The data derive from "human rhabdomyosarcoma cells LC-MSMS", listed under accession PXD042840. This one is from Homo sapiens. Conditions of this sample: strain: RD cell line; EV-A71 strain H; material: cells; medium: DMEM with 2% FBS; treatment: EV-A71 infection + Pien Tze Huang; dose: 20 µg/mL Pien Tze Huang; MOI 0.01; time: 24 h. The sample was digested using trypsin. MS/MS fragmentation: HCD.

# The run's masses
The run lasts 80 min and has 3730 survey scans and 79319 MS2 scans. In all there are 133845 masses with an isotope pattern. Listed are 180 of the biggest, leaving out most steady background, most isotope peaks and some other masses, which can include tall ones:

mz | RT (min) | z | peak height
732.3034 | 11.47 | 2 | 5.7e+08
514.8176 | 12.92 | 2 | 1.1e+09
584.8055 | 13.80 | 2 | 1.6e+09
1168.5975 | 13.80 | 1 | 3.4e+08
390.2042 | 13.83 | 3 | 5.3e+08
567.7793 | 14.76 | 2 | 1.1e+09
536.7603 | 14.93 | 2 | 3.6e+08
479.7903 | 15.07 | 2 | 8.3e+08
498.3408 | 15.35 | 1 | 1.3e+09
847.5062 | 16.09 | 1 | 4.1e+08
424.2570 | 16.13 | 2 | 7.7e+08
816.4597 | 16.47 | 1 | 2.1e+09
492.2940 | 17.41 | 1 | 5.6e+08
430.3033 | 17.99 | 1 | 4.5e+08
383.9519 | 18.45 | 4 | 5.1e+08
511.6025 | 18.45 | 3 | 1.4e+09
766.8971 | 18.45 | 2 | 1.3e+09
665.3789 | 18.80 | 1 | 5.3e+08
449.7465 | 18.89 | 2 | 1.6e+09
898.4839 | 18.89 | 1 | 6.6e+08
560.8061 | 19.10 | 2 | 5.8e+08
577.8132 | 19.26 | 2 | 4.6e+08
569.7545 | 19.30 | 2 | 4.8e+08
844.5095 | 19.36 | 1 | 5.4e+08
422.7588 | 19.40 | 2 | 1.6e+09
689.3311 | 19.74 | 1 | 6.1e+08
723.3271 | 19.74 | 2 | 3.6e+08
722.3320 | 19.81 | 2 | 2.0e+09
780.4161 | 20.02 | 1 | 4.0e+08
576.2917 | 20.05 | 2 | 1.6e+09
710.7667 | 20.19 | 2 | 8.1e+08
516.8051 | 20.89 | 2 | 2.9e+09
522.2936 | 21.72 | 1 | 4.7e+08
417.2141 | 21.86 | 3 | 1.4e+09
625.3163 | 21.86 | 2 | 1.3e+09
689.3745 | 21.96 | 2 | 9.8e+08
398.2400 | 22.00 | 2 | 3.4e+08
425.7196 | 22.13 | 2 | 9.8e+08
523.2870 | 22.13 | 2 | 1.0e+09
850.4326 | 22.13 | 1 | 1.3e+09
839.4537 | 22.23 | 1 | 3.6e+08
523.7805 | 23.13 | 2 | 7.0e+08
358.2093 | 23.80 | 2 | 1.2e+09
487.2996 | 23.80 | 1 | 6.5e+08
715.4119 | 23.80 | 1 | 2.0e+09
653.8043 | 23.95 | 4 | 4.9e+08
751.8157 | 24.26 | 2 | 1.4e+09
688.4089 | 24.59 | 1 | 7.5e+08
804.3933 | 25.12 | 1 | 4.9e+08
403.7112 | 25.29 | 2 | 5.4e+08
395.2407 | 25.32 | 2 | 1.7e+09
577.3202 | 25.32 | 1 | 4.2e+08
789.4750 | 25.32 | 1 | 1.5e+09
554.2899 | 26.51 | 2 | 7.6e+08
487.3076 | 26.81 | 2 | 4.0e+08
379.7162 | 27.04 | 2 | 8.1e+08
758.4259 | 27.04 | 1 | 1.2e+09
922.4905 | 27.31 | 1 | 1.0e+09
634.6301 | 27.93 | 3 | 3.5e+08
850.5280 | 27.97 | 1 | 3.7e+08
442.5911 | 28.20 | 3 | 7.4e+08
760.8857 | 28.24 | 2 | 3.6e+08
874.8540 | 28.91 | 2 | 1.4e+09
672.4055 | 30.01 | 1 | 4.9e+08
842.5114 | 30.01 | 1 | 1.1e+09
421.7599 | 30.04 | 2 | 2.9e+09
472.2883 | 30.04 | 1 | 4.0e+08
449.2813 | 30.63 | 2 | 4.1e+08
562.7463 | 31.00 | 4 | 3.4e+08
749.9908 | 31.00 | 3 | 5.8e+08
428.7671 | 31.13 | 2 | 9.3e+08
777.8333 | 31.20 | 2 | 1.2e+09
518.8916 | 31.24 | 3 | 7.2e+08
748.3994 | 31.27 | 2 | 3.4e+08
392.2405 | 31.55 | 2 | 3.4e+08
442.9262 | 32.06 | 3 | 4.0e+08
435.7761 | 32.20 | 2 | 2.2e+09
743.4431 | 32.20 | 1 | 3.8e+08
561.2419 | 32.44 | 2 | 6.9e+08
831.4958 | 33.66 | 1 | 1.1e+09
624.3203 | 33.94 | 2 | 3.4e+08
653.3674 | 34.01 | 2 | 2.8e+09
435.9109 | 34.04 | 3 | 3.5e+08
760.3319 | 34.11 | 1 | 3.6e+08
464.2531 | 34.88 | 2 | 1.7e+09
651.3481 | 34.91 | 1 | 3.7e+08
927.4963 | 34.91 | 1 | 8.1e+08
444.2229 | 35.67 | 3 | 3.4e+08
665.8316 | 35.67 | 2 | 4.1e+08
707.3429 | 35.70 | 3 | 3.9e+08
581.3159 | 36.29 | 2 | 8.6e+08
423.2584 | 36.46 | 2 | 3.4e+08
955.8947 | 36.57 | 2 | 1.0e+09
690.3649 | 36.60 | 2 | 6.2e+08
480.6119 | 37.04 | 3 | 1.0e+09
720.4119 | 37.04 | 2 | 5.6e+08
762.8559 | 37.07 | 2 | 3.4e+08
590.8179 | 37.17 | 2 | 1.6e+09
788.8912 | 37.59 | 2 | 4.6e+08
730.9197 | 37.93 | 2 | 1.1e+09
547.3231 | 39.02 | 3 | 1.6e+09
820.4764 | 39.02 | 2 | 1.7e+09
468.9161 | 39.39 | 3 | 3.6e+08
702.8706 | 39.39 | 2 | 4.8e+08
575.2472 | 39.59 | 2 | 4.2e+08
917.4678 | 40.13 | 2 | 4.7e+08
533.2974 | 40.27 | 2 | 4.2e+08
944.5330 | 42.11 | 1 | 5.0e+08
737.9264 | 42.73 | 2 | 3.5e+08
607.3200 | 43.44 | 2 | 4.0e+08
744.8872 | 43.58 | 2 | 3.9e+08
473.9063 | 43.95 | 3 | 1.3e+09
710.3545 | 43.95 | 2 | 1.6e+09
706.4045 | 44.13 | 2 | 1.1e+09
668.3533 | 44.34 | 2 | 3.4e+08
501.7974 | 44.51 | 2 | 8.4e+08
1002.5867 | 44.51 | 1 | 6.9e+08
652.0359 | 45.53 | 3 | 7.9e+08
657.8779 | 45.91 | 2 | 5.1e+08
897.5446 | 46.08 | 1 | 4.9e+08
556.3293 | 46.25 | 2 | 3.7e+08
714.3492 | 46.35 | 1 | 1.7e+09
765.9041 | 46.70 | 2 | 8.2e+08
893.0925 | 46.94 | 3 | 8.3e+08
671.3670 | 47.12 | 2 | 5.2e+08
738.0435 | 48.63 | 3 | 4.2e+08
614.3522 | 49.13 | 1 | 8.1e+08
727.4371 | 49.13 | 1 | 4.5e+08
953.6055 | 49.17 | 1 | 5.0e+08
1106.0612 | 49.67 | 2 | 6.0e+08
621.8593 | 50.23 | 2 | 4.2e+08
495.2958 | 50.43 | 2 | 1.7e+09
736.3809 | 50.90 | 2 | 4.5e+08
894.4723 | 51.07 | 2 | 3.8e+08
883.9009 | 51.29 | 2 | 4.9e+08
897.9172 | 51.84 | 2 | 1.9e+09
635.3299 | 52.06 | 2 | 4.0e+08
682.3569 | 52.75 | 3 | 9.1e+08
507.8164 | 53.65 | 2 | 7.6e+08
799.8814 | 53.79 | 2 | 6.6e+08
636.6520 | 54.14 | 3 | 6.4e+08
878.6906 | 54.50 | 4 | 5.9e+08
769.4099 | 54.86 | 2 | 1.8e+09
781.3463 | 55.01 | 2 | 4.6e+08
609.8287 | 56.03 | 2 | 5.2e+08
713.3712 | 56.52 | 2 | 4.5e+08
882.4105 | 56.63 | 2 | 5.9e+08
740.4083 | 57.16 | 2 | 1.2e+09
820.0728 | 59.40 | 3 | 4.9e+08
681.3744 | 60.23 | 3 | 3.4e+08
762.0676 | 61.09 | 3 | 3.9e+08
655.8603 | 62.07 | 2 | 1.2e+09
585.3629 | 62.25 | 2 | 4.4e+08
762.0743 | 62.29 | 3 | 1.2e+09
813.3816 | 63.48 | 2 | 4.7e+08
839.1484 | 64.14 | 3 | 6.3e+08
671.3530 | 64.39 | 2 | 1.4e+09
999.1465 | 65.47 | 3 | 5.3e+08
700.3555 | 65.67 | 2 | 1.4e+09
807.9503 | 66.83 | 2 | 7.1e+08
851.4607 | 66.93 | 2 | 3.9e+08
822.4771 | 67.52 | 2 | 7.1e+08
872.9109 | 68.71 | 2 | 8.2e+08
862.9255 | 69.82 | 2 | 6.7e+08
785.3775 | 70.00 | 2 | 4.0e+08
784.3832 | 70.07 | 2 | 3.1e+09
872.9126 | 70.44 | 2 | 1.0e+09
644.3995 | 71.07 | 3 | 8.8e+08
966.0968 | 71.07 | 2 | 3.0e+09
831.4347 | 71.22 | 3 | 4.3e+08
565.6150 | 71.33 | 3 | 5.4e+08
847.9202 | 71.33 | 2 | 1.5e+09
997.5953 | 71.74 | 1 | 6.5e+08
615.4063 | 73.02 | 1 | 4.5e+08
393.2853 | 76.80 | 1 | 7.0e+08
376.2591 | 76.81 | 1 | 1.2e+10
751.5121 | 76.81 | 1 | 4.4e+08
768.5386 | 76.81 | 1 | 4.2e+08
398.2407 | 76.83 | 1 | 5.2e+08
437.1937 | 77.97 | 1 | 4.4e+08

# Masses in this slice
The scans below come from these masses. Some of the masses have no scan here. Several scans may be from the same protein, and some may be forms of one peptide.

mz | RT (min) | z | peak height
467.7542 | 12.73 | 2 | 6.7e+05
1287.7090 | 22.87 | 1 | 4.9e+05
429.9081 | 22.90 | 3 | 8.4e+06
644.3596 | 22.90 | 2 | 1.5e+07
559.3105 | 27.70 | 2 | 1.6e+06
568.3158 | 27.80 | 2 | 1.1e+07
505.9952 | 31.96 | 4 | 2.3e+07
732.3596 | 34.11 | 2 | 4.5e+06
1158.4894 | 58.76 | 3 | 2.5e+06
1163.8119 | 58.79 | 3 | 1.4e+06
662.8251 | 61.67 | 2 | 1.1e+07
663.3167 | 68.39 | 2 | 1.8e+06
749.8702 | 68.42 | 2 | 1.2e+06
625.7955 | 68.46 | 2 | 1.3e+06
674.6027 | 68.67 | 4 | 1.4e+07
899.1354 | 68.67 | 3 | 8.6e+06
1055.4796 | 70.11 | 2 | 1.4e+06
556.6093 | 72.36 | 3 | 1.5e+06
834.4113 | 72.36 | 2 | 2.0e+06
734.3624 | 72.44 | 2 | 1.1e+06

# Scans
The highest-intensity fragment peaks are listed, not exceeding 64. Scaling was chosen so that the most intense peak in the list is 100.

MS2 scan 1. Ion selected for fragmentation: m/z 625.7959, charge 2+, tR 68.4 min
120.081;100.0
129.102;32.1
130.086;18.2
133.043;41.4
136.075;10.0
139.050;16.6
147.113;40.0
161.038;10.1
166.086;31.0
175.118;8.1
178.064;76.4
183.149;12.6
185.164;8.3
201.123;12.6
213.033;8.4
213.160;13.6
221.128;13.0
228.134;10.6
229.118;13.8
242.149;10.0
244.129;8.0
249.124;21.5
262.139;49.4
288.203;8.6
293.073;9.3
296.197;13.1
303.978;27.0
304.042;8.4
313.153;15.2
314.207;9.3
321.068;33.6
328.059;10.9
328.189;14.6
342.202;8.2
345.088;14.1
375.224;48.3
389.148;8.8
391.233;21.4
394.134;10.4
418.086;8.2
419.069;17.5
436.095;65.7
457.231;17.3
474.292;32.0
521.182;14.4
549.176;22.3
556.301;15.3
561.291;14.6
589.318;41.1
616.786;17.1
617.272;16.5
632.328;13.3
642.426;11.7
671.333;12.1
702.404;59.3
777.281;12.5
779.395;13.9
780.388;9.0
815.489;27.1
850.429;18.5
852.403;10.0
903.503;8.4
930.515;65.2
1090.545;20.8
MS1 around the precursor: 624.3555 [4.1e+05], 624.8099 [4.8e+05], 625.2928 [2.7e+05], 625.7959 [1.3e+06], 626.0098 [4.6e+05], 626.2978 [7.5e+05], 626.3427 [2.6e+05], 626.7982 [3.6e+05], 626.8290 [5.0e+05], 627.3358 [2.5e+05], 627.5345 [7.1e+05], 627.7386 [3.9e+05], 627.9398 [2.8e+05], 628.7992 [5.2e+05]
Peptide: C[Carbamidomethyl]C[Carbamidomethyl]DILDVLDK
Posterior probability: 0.99
Other contenders: none
From: 14-3-3 protein epsilon (YWHAE, P62258)
Labelled peaks: 129.102 y1-H2O, 130.086 y1-NH3, 133.043 a1, 147.113 y1, 185.164 internal VL-CO, 201.123 internal DI-CO, 213.160 internal VL, 229.118 internal DI, 244.129 y2-H2O, 262.139 y2, 293.073 a2, 321.068 b2, 328.189 internal LDV, 342.202 internal DIL, 375.224 y3, 389.148 internal C[Carbamidomethyl]DI, 418.086 b3-H2O, 436.095 b3, 457.231 internal DILD, 474.292 y4, 521.182 a4, 549.176 b4, 589.318 y5, 616.786 prec-H2O++, 617.272 prec-NH3++, 702.404 y6, 815.489 y7, 930.515 y8, 1090.545 y9

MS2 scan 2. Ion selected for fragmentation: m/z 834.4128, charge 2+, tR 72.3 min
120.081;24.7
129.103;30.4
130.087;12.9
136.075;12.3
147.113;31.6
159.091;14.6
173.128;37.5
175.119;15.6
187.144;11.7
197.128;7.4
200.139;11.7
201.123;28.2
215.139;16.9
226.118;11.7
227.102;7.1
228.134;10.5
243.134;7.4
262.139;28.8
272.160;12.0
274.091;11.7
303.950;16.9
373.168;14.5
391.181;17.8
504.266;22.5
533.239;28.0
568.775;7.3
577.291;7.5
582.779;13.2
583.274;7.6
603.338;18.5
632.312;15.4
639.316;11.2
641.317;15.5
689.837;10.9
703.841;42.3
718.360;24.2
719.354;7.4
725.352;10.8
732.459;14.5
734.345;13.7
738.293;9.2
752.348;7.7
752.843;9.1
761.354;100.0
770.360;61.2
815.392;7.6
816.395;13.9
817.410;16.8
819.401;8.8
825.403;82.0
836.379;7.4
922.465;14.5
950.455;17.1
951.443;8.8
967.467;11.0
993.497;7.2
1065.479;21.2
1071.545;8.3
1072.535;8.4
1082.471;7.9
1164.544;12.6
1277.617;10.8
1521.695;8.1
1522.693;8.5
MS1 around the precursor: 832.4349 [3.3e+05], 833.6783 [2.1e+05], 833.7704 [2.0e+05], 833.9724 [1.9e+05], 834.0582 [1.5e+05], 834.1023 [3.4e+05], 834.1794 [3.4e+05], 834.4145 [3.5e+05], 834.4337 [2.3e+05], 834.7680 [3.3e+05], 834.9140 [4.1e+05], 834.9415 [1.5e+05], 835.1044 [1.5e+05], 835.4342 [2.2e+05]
Peptide: SLADELALVDVLEDK plus a potassium ion in place of a proton (+37.956 Da), site not determined
Posterior probability: 0.90
Other contenders: none
From: L-lactate dehydrogenase B chain (LDHB, P07195)
Labelled peaks: 129.103 y1-H2O, 130.087 y1-NH3, 147.113 y1, 173.128 a2, 201.123 b2, 215.139 internal LE-CO, 243.134 internal LE, 262.139 y2, 272.160 b3, 373.168 y3-H2O, 391.181 y3, 504.266 y4, 603.338 y5, 632.312 y11-H2O++, 641.317 y11++, 689.837 y12-H2O++, 718.360 y6, 725.352 y13-H2O++, 734.345 y13++, 738.293 b7, 825.403 prec-H2O++, 922.465 a9, 950.455 b9, 1065.479 b10, 1164.544 b11, 1277.617 b12, 1521.695 b14, 1522.693 b14 iso1

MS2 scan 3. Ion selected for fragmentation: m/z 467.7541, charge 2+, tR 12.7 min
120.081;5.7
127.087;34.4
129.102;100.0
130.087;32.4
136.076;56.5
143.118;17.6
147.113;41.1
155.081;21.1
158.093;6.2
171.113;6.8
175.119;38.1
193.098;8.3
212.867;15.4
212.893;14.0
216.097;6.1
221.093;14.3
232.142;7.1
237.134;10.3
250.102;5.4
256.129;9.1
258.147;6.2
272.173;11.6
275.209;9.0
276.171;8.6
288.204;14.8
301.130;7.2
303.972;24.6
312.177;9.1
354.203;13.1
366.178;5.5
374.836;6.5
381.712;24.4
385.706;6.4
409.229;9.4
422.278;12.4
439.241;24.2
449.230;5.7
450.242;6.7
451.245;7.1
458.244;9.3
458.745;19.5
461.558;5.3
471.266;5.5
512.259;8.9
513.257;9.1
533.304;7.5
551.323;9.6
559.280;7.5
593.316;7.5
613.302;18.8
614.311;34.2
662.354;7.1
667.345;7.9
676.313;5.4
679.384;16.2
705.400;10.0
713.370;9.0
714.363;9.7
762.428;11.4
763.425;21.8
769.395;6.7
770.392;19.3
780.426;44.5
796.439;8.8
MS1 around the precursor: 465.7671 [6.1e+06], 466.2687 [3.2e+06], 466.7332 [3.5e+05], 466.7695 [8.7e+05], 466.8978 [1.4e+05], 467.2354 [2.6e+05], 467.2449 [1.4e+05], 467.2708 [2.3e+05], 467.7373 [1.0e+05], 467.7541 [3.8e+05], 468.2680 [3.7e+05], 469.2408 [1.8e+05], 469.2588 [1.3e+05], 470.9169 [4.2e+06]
Peptide: GPTQEFKK
Posterior probability: 0.99
Other contenders: none
From: Alpha-2-macroglobulin (A2M, Q7SIH1, Bos taurus), a common contaminant
Labelled peaks: 120.081 immonium F, 127.087 a2, 129.102 y1-H2O, 130.087 y1-NH3, 147.113 y1, 155.081 b2, 256.129 b3, 275.209 y2, 366.178 b4-H2O, 381.712 y6-H2O++, 422.278 y3, 439.241 y7++, 458.745 prec-H2O++, 533.304 y4-H2O, 551.323 y4, 662.354 y5-NH3, 679.384 y5, 762.428 y6-H2O, 770.392 b7-H2O, 780.426 y6

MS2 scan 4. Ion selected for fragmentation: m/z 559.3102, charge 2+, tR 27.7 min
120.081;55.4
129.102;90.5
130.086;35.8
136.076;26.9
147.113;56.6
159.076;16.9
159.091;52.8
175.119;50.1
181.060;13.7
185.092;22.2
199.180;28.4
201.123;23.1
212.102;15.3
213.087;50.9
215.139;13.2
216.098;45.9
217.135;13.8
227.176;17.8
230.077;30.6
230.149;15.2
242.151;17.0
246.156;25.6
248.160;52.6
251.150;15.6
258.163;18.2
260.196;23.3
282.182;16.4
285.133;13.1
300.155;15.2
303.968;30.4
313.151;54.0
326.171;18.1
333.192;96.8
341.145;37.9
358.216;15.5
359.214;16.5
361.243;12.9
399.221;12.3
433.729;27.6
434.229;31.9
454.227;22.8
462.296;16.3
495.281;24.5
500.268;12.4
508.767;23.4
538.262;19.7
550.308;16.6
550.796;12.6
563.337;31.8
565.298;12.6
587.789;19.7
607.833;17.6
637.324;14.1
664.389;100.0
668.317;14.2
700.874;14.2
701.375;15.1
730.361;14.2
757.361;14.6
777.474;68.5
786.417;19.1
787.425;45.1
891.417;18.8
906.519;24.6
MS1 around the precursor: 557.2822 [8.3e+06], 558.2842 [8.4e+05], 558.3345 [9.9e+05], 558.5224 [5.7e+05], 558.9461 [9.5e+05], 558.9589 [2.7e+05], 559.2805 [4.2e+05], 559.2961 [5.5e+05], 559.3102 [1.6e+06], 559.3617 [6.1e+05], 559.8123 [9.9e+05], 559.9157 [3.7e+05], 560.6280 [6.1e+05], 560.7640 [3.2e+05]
Peptide: GAT[Dehydrated]EITTTITK
Posterior probability: 0.75
Other contenders: GATE[Dehydrated]ITTTITK (prob. 0.10)
These differ only in where the modification sits.
From: Alpha-2-macroglobulin (A2M, Q7SIH1, Bos taurus), a common contaminant
Labelled peaks for the leading candidate: 129.102 y1-H2O, 130.086 y1-NH3, 147.113 y1, 212.102 b3, 230.149 y2-H2O, 248.160 y2, 313.151 a4, 326.171 internal T[Dehydrated]EI, 341.145 b4, 361.243 y3, 454.227 b5, 462.296 y4, 495.281 y9++, 550.308 prec-H2O++, 550.796 prec-NH3++, 563.337 y5, 664.389 y6, 757.361 b8, 777.474 y7, 906.519 y8

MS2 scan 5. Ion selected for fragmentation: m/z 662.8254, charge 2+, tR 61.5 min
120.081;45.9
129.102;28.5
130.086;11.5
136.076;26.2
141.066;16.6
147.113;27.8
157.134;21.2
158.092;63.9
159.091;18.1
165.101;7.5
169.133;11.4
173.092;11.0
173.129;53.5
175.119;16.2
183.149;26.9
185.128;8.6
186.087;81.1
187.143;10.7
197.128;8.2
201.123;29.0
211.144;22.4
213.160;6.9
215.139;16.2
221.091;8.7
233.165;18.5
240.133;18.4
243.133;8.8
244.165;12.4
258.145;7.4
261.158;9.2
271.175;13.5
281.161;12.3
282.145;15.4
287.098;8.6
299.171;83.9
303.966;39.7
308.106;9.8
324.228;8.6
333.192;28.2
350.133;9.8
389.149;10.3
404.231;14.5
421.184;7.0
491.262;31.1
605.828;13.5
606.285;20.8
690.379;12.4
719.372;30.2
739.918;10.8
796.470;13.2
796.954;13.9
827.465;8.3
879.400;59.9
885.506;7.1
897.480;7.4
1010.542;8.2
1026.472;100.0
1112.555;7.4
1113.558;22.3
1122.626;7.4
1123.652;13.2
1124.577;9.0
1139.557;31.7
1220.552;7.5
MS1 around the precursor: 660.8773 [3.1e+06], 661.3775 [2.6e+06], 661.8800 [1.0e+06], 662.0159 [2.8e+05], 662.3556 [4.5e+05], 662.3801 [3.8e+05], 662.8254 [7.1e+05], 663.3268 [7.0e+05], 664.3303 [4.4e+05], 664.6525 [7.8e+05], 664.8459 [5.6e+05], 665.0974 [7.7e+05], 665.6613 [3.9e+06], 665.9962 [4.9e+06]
Peptide: NALFC[Carbamidomethyl]LDSAWK
Posterior probability: 0.99
Other contenders: none
From: Alpha-2-macroglobulin (A2M, Q7SIH1, Bos taurus), a common contaminant
Labelled peaks: 120.081 immonium F, 129.102 y1-H2O, 130.086 y1-NH3, 147.113 y1, 157.134 internal AL-CO, 158.092 a2, 159.091 immonium W, 185.128 internal AL, 186.087 b2, 233.165 internal LF-CO, 261.158 internal LF, 271.175 a3, 281.161 b3-H2O, 282.145 b3-NH3, 299.171 b3, 308.106 internal FC[Carbamidomethyl], 333.192 y2, 389.149 internal C[Carbamidomethyl]LD, 404.231 y3, 491.262 y4, 606.285 y5, 719.372 y6, 879.400 y7, 1026.472 y8, 1139.557 y9

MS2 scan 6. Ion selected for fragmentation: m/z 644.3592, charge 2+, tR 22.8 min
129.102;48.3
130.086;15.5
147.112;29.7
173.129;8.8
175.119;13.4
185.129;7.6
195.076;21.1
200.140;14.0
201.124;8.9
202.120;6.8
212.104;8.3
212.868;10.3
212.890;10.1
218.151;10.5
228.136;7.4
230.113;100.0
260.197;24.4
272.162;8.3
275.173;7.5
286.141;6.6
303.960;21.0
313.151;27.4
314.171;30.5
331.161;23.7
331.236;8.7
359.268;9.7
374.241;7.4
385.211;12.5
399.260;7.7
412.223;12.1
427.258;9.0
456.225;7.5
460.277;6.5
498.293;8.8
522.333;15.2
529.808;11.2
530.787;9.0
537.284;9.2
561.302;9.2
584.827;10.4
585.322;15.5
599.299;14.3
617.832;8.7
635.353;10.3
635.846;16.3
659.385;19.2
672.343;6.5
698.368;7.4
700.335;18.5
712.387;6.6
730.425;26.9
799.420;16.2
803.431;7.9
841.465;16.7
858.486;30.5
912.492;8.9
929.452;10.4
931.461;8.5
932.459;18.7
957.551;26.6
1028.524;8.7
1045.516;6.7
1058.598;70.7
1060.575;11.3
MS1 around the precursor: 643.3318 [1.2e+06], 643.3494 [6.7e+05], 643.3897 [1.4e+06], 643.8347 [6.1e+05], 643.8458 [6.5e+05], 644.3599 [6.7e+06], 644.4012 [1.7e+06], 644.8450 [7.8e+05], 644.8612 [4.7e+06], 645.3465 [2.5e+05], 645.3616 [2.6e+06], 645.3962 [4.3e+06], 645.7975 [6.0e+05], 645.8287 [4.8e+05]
Peptide: TQTVQAHYVLK
Posterior probability: 0.99
Other contenders: none
From: Alpha-2-macroglobulin (A2M, Q7SIH1, Bos taurus), a common contaminant
Labelled peaks: 129.102 y1-H2O, 130.086 y1-NH3, 147.112 y1, 173.129 internal TV-CO, 200.140 internal VQ-CO, 201.124 internal TV, 202.120 a2, 212.104 b2-H2O, 228.136 internal VQ, 230.113 b2, 260.197 y2, 313.151 b3-H2O, 331.161 b3, 359.268 y3, 412.223 b4-H2O, 456.225 b8-H2O++, 522.333 y4, 529.808 y9++, 584.827 y10-H2O++, 585.322 y10-NH3++, 635.353 prec-H2O++, 635.846 prec-NH3++, 659.385 y5, 730.425 y6, 841.465 y7-NH3, 858.486 y7, 929.452 b8, 957.551 y8, 1028.524 b9, 1058.598 y9

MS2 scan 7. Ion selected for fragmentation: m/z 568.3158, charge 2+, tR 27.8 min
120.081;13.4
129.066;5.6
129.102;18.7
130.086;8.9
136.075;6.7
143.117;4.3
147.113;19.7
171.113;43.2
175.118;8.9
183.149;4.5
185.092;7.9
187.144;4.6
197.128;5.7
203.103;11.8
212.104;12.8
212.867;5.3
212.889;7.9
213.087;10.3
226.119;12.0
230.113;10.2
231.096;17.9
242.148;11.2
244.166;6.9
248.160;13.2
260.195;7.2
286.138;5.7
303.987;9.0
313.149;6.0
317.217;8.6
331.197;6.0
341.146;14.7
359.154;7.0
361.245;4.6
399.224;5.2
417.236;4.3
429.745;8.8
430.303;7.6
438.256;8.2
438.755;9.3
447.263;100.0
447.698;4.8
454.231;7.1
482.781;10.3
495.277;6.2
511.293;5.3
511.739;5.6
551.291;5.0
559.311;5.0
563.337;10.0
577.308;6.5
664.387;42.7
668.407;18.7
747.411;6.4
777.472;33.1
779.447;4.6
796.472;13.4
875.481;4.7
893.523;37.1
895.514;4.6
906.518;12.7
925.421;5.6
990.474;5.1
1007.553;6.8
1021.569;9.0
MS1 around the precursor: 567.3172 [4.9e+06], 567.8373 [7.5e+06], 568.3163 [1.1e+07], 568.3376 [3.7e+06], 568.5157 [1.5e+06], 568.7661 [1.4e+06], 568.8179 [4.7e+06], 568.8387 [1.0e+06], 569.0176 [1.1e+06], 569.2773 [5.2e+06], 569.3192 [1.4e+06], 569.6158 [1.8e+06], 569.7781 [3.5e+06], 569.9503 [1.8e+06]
Peptide: GATEITTTITK
Posterior probability: 0.99
Other contenders: none
From: Alpha-2-macroglobulin (A2M, Q7SIH1, Bos taurus), a common contaminant
Labelled peaks: 129.066 b2, 129.102 y1-H2O, 130.086 y1-NH3, 147.113 y1, 212.104 b3-H2O, 230.113 b3, 248.160 y2, 341.146 b4-H2O, 359.154 b4, 361.245 y3, 417.236 internal ITTT, 454.231 b5-H2O, 495.277 y9-H2O++, 559.311 prec-H2O++, 563.337 y5, 664.387 y6, 777.472 y7, 906.518 y8, 1007.553 y9

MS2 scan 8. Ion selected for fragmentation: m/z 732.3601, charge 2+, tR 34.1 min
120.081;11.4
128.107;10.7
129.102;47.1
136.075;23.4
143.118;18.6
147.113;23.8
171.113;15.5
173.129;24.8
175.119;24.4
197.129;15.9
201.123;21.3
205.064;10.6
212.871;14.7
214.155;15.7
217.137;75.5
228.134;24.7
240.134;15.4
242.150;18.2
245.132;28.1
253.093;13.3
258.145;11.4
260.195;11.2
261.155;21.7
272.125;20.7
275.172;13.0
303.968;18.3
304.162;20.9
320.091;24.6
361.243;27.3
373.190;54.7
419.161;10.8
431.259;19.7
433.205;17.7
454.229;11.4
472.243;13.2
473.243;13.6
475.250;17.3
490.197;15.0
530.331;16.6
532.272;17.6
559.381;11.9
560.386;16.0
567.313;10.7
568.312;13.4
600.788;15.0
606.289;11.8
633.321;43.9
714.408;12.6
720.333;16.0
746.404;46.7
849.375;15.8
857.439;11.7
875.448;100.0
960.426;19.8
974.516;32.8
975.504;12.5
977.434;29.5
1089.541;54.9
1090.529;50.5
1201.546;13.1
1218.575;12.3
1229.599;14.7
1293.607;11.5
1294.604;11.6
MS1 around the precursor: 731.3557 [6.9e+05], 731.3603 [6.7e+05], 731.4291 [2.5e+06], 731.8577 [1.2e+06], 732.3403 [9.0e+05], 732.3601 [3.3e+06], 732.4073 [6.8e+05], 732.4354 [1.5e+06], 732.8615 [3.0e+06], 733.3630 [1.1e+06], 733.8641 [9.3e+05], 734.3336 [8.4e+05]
Peptide: VAGM[Oxidation]DVELTVEER
Posterior probability: 0.99
Other contenders: none
From: 14-3-3 protein epsilon (YWHAE, P62258)
Labelled peaks: 143.118 a2, 171.113 b2, 175.119 y1, 228.134 b3, 304.162 y2, 320.091 internal GM[Oxidation]D, 419.161 internal GM[Oxidation]DV, 433.205 y3, 490.197 b5, 532.272 y4, 633.321 y5, 746.404 y6, 857.439 y7-H2O, 875.448 y7, 974.516 y8, 1089.541 y9, 1218.575 y10-H2O, 1229.599 y11-CH4SO, 1293.607 y11, 1294.604 y11 iso1

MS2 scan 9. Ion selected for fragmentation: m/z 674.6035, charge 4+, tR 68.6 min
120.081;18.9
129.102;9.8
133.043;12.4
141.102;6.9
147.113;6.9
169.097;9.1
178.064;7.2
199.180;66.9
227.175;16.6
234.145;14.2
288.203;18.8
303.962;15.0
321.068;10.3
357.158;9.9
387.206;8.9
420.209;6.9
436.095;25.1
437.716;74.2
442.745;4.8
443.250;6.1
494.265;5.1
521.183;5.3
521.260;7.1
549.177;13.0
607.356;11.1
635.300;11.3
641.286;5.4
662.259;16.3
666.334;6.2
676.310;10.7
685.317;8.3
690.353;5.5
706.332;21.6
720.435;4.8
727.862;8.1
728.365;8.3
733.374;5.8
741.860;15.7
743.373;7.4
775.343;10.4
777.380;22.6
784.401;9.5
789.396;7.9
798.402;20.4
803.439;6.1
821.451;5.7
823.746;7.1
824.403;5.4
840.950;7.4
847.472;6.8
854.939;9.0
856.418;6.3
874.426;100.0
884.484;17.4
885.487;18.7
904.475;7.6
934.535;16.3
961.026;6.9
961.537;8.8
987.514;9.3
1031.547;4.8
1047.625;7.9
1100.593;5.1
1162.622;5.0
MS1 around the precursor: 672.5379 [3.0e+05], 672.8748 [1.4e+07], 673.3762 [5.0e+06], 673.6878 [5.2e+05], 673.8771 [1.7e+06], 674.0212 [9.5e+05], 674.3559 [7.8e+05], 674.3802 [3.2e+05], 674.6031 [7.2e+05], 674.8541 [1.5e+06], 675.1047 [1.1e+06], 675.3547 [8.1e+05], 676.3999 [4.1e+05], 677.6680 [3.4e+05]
Peptide: LIC[Carbamidomethyl]C[Carbamidomethyl]DILDVLDKHLIPAANTGESK
Posterior probability: 0.99
Other contenders: none
From: 14-3-3 protein epsilon (YWHAE, P62258)
Labelled peaks: 129.102 y1-H2O, 133.043 immonium C(cam), 141.102 internal PA-CO, 147.113 y1, 169.097 internal PA, 199.180 a2, 227.175 b2, 234.145 y2, 321.068 internal C[Carbamidomethyl]C[Carbamidomethyl], 387.206 b3, 420.209 y4, 436.095 internal C[Carbamidomethyl]C[Carbamidomethyl]D, 437.716 y9++, 494.265 y10++, 521.260 y5, 549.177 internal IC[Carbamidomethyl]C[Carbamidomethyl]D, 635.300 y6, 662.259 b5, 706.332 y7, 775.343 b6, 777.380 y8, 789.396 b13-H2O++, 798.402 b13++, 823.746 y22+++, 854.939 b14++, 856.418 y9-H2O, 874.426 y9, 904.475 y17++, 961.026 y18++, 987.514 y10, 1100.593 y11

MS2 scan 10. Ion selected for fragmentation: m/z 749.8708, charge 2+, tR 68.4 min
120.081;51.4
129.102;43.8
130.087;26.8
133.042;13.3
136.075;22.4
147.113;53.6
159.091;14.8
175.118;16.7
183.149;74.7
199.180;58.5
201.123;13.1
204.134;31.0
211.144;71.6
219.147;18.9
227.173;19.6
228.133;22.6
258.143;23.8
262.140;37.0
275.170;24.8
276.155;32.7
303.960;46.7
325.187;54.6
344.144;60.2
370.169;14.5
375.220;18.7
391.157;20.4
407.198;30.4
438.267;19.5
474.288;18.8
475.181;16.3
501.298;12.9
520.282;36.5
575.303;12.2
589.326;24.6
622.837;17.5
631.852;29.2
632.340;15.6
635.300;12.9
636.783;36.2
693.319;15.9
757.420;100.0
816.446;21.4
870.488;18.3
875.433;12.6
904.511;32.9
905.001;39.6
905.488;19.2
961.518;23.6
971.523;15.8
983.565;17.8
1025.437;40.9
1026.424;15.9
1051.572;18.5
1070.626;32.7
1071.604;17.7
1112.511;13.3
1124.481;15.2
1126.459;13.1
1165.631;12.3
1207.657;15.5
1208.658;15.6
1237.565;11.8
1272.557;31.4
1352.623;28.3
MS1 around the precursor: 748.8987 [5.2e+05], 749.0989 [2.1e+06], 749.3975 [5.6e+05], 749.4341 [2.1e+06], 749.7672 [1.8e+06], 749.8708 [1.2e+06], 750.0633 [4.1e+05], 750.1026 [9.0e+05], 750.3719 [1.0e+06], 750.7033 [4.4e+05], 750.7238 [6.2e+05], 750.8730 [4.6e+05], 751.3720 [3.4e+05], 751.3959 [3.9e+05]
Relative to scan 1, this peptide measures about 248.15 Da heavier. The peaks in common include that scan's y1, y2, y3, y4 and y5.
Peptide: LIC[Carbamidomethyl]C[Carbamidomethyl]DILDVLDK with a sodium ion in place of a proton (+21.982 Da); the site is not settled
Posterior probability: 0.90
Other contenders: none
From: 14-3-3 protein epsilon (YWHAE, P62258)
Labelled peaks: 129.102 y1-H2O, 130.087 y1-NH3, 133.042 immonium C(cam), 147.113 y1, 199.180 a2, 227.173 b2, 262.140 y2, 375.220 y3, 474.288 y4, 589.326 y5, 636.783 y10++, 693.319 y11++, 1025.437 b8, 1112.511 y9, 1272.557 y10, 1352.623 b11

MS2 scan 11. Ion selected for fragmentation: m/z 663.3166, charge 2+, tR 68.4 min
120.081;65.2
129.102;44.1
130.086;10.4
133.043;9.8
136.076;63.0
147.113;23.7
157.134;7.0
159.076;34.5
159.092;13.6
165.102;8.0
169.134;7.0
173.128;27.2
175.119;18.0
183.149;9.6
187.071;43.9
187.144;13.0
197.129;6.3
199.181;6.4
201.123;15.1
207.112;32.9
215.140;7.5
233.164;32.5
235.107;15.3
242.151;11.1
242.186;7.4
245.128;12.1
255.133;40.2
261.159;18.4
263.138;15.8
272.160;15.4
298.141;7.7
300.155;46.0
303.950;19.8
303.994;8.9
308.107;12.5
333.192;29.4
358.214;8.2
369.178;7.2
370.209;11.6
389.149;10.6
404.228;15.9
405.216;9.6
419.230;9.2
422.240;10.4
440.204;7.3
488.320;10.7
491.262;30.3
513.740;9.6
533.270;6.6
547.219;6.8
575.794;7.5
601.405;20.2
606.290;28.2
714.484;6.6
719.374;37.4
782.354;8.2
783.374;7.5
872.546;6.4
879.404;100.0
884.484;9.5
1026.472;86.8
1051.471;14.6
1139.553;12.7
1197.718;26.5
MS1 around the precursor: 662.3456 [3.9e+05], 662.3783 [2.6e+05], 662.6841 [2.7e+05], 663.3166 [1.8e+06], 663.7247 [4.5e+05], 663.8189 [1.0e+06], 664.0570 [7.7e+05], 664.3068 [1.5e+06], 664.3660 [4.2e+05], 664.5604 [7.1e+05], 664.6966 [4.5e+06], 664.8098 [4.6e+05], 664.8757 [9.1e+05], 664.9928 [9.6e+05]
Compared with scan 5, this peptide measures about 0.98 Da heavier. Shared peaks include scan 5's y2, y3, y4, y5, y6, y7, y8 and y9. Shifted by that mass: scan 5's b2 to 187.071, b3 to 300.155.
Peptide: N[Deamidated]ALFC[Carbamidomethyl]LDSAWK
Posterior probability: 0.98
Other contenders: none
From: Alpha-2-macroglobulin (A2M, Q7SIH1, Bos taurus), a common contaminant
Labelled peaks: 120.081 immonium F, 129.102 y1-H2O, 130.086 y1-NH3, 133.043 immonium C(cam), 147.113 y1, 159.076 a2, 159.092 immonium W, 187.071 b2, 233.164 internal LF-CO, 261.159 internal LF, 272.160 a3, 300.155 b3, 308.107 internal FC[Carbamidomethyl], 333.192 y2, 389.149 internal C[Carbamidomethyl]LD, 404.228 y3, 440.204 y7++, 491.262 y4, 513.740 y8++, 606.290 y5, 719.374 y6, 879.404 y7, 1026.472 y8, 1139.553 y9

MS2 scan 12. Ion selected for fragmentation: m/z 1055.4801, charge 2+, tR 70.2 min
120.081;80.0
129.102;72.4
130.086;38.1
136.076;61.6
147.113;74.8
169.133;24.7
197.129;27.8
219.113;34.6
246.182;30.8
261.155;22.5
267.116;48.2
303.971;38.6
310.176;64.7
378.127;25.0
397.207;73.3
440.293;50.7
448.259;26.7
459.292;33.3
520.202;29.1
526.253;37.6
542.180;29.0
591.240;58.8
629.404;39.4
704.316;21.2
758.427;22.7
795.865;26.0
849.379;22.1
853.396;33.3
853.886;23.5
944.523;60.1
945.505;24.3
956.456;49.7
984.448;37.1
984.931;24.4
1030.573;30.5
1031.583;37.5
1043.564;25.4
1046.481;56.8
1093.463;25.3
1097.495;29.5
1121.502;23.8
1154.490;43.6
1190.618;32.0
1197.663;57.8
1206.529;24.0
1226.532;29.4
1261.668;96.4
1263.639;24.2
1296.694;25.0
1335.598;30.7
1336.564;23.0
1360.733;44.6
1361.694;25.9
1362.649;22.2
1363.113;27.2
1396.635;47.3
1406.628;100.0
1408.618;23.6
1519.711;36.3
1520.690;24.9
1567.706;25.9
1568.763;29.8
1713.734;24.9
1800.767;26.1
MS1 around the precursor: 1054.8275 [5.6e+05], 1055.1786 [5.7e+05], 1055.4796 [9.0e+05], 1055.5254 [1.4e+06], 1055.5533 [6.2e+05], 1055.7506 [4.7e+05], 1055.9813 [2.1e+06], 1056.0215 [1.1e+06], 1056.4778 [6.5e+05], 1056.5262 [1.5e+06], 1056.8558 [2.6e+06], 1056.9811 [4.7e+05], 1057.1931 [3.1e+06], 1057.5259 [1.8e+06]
Peptide: not identified

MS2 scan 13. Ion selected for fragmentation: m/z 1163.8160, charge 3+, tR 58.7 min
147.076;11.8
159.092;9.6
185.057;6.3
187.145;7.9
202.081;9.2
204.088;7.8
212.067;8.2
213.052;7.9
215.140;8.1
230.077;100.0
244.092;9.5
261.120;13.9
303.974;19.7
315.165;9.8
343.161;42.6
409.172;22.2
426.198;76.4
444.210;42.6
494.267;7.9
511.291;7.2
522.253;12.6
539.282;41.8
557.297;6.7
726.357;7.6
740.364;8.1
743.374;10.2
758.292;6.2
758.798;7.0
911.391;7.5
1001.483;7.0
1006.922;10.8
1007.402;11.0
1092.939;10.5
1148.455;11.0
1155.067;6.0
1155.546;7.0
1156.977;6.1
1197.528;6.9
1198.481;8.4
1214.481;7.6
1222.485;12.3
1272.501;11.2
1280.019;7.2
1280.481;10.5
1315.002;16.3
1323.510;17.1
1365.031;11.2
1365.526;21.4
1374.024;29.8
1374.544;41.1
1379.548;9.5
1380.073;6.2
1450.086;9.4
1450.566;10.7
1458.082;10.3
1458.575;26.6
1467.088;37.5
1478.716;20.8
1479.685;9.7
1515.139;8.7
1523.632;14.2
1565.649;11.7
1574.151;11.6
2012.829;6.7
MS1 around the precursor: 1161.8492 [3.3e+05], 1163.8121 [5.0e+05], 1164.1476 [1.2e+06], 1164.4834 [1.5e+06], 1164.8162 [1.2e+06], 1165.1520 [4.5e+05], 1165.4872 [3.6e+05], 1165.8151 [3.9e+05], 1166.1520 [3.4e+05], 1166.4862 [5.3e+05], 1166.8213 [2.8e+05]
Peptide: DNLTLWTSDMQGDGEEQNKEALQDVEDENQ with a potassium ion in place of a proton (+37.956 Da) (unlocalised)
Posterior probability: 0.40
Other contenders: none
From: 14-3-3 protein epsilon (YWHAE, P62258), if the peptide is right
Labelled peaks: 147.076 y1, 159.092 immonium W, 187.145 internal LT-CO, 202.081 a2, 212.067 b2-H2O, 213.052 b2-NH3, 215.140 internal LT, 230.077 b2, 244.092 y2-NH3, 261.120 y2, 315.165 a3, 343.161 b3, 426.198 b4-H2O, 444.210 b4, 539.282 b5-H2O, 557.297 b5, 726.357 b6-NH3, 743.374 b6, 1006.922 y17++, 1092.939 y19++, 1148.455 y20-NH3++, 1156.977 y20++, 1198.481 y10, 1222.485 y21++, 1280.019 y22++, 1315.002 y23-NH3++, 1323.510 y23++, 1365.031 y24-H2O++, 1365.526 y24-NH3++, 1374.024 y24++, 1458.082 y25-H2O++, 1458.575 y25-NH3++, 1467.088 y25++, 1515.139 y26-NH3++, 1523.632 y26++, 1565.649 y27-NH3++, 1574.151 y27++, 2012.829 y17

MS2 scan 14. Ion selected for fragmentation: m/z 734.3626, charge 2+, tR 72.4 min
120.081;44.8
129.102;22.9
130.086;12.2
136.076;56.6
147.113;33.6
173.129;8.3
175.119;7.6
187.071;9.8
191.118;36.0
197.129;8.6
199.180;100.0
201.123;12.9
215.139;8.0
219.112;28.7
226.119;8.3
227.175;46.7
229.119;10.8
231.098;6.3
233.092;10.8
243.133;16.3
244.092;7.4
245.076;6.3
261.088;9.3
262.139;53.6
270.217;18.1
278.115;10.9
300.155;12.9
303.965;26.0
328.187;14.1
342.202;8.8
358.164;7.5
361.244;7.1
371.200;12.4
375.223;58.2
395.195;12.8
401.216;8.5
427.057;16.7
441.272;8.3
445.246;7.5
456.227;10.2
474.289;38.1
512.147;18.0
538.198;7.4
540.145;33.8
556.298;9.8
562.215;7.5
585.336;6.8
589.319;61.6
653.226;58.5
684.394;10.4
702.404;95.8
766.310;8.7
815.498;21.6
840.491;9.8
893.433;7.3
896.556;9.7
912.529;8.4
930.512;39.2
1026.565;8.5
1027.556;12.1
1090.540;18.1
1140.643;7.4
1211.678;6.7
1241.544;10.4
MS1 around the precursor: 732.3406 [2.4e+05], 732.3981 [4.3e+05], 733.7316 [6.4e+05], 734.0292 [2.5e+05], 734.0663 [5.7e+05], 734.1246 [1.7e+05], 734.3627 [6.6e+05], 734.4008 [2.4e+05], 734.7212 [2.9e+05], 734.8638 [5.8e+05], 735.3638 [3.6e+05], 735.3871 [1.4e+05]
Against scan 10, this peptide measures about 31.02 Da lighter. The peaks in common include that scan's b2, y1, y2, y3, y4 and y5. Shifted by that mass: scan 10's y10 to 1241.544.
Peptide: LIC[Trioxidation]C[Carbamidomethyl]DILDVLDK
Posterior probability: 0.90
Other contenders: none
From: 14-3-3 protein epsilon (YWHAE, P62258)
Labelled peaks: 129.102 y1-H2O, 130.086 y1-NH3, 147.113 y1, 199.180 a2, 201.123 internal DI-CO, 227.175 b2, 229.119 internal DI, 262.139 y2, 328.187 internal LDV, 342.202 internal DIL, 375.223 y3, 427.057 internal C[Trioxidation]C[Carbamidomethyl]D, 441.272 internal ILDV, 474.289 y4, 538.198 b4, 540.145 internal IC[Trioxidation]C[Carbamidomethyl]D, 589.319 y5, 653.226 b5, 684.394 y6-H2O, 702.404 y6, 766.310 b6, 930.512 y8, 1090.540 y9, 1241.544 y10

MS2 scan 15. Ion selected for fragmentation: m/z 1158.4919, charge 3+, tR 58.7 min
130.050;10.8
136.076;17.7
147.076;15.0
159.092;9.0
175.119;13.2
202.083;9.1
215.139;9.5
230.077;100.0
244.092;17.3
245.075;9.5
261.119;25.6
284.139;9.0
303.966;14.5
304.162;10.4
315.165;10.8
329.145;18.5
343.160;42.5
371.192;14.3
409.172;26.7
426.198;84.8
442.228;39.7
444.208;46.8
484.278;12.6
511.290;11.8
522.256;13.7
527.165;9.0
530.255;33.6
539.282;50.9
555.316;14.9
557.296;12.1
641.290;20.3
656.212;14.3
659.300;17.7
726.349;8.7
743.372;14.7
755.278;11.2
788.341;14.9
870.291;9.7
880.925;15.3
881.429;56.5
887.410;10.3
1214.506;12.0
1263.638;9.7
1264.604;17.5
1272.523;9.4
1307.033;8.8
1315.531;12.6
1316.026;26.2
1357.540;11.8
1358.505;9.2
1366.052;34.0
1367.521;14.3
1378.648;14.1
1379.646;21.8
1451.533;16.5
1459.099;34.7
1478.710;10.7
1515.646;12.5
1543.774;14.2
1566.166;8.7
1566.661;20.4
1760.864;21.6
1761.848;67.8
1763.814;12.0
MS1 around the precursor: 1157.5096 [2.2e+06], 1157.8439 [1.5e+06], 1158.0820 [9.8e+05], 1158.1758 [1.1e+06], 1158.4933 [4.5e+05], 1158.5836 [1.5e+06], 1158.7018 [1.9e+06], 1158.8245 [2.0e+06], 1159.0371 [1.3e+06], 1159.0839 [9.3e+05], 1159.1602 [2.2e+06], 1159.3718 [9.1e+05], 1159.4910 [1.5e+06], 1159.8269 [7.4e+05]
Peptide: DNLTLWTSDMQGDGEEQNKEALQDVEDENQ with a sodium ion in place of a proton (+21.982 Da); the site is not settled
Posterior probability: 0.40
Other contenders: none
From: 14-3-3 protein epsilon (YWHAE, P62258), if the peptide is right
Labelled peaks: 130.050 y1-NH3, 147.076 y1, 159.092 immonium W, 202.083 a2, 215.139 internal LT, 230.077 b2, 244.092 y2-NH3, 261.119 y2, 315.165 a3, 343.160 b3, 426.198 b4-H2O, 442.228 internal EALQ, 444.208 b4, 527.165 y4, 539.282 b5-H2O, 557.296 b5, 656.212 y5, 726.349 b6-NH3, 743.372 b6, 755.278 y6, 1214.506 y21++, 1307.033 y23-NH3++, 1315.531 y23++, 1316.026 y23++ iso1, 1357.540 y24-NH3++, 1366.052 y24++, 1459.099 y25++, 1515.646 y26++, 1566.166 y27++, 1566.661 y27++ iso1

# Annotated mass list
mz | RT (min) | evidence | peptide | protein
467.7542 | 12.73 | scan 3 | GPTQEFKK | A2M of Bos taurus, a contaminant
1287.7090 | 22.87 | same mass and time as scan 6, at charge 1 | TQTVQAHYVLK | A2M of Bos taurus, a contaminant
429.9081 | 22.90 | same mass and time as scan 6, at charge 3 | TQTVQAHYVLK | A2M of Bos taurus, a contaminant
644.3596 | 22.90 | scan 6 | TQTVQAHYVLK | A2M of Bos taurus, a contaminant
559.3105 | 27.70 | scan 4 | GAT[Dehydrated]EITTTITK (site uncertain) | A2M of Bos taurus, a contaminant
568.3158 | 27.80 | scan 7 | GATEITTTITK | A2M of Bos taurus, a contaminant
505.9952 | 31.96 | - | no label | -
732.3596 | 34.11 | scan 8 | VAGM[Oxidation]DVELTVEER | YWHAE
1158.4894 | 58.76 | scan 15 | DNLTLWTSDMQGDGEEQNKEALQDVEDENQ + a sodium ion in place of a proton (+21.982 Da) (site open) (only a guess) | YWHAE, if the peptide is right
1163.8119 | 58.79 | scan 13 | DNLTLWTSDMQGDGEEQNKEALQDVEDENQ + a potassium ion in place of a proton (+37.956 Da) (site open) (only a guess) | YWHAE, if the peptide is right
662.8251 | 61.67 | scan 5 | NALFC[Carbamidomethyl]LDSAWK | A2M of Bos taurus, a contaminant
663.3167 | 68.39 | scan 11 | N[Deamidated]ALFC[Carbamidomethyl]LDSAWK | A2M of Bos taurus, a contaminant
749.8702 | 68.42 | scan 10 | LIC[Carbamidomethyl]C[Carbamidomethyl]DILDVLDK with a sodium ion in place of a proton (+21.982 Da) (unlocalised) | YWHAE
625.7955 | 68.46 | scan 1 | C[Carbamidomethyl]C[Carbamidomethyl]DILDVLDK | YWHAE
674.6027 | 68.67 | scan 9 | LIC[Carbamidomethyl]C[Carbamidomethyl]DILDVLDKHLIPAANTGESK | YWHAE
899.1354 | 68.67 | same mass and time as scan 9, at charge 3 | LIC[Carbamidomethyl]C[Carbamidomethyl]DILDVLDKHLIPAANTGESK | YWHAE
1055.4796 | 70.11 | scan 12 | no label | -
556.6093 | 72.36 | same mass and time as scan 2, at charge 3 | SLADELALVDVLEDK + a potassium ion in place of a proton (+37.956 Da) (site open) | LDHB
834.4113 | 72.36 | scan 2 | SLADELALVDVLEDK and a potassium ion in place of a proton (+37.956 Da), position not fixed by the fragments | LDHB
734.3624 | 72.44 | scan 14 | LIC[Trioxidation]C[Carbamidomethyl]DILDVLDK | YWHAE

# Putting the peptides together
- Scans 1, 8, 9, 10 and 14: 4 peptides of 14-3-3 protein epsilon (YWHAE, P62258). These scans cover residues 30-42 and 95-118 of its 255 residues. Scans 13 and 15 may belong here too.
- Scans 3, 4, 5, 6, 7 and 11: 4 peptides of Alpha-2-macroglobulin (A2M, Q7SIH1, Bos taurus), a common contaminant. These scans cover residues 109-116, 339-349, 473-483 and 1160-1170 of its 1510 residues.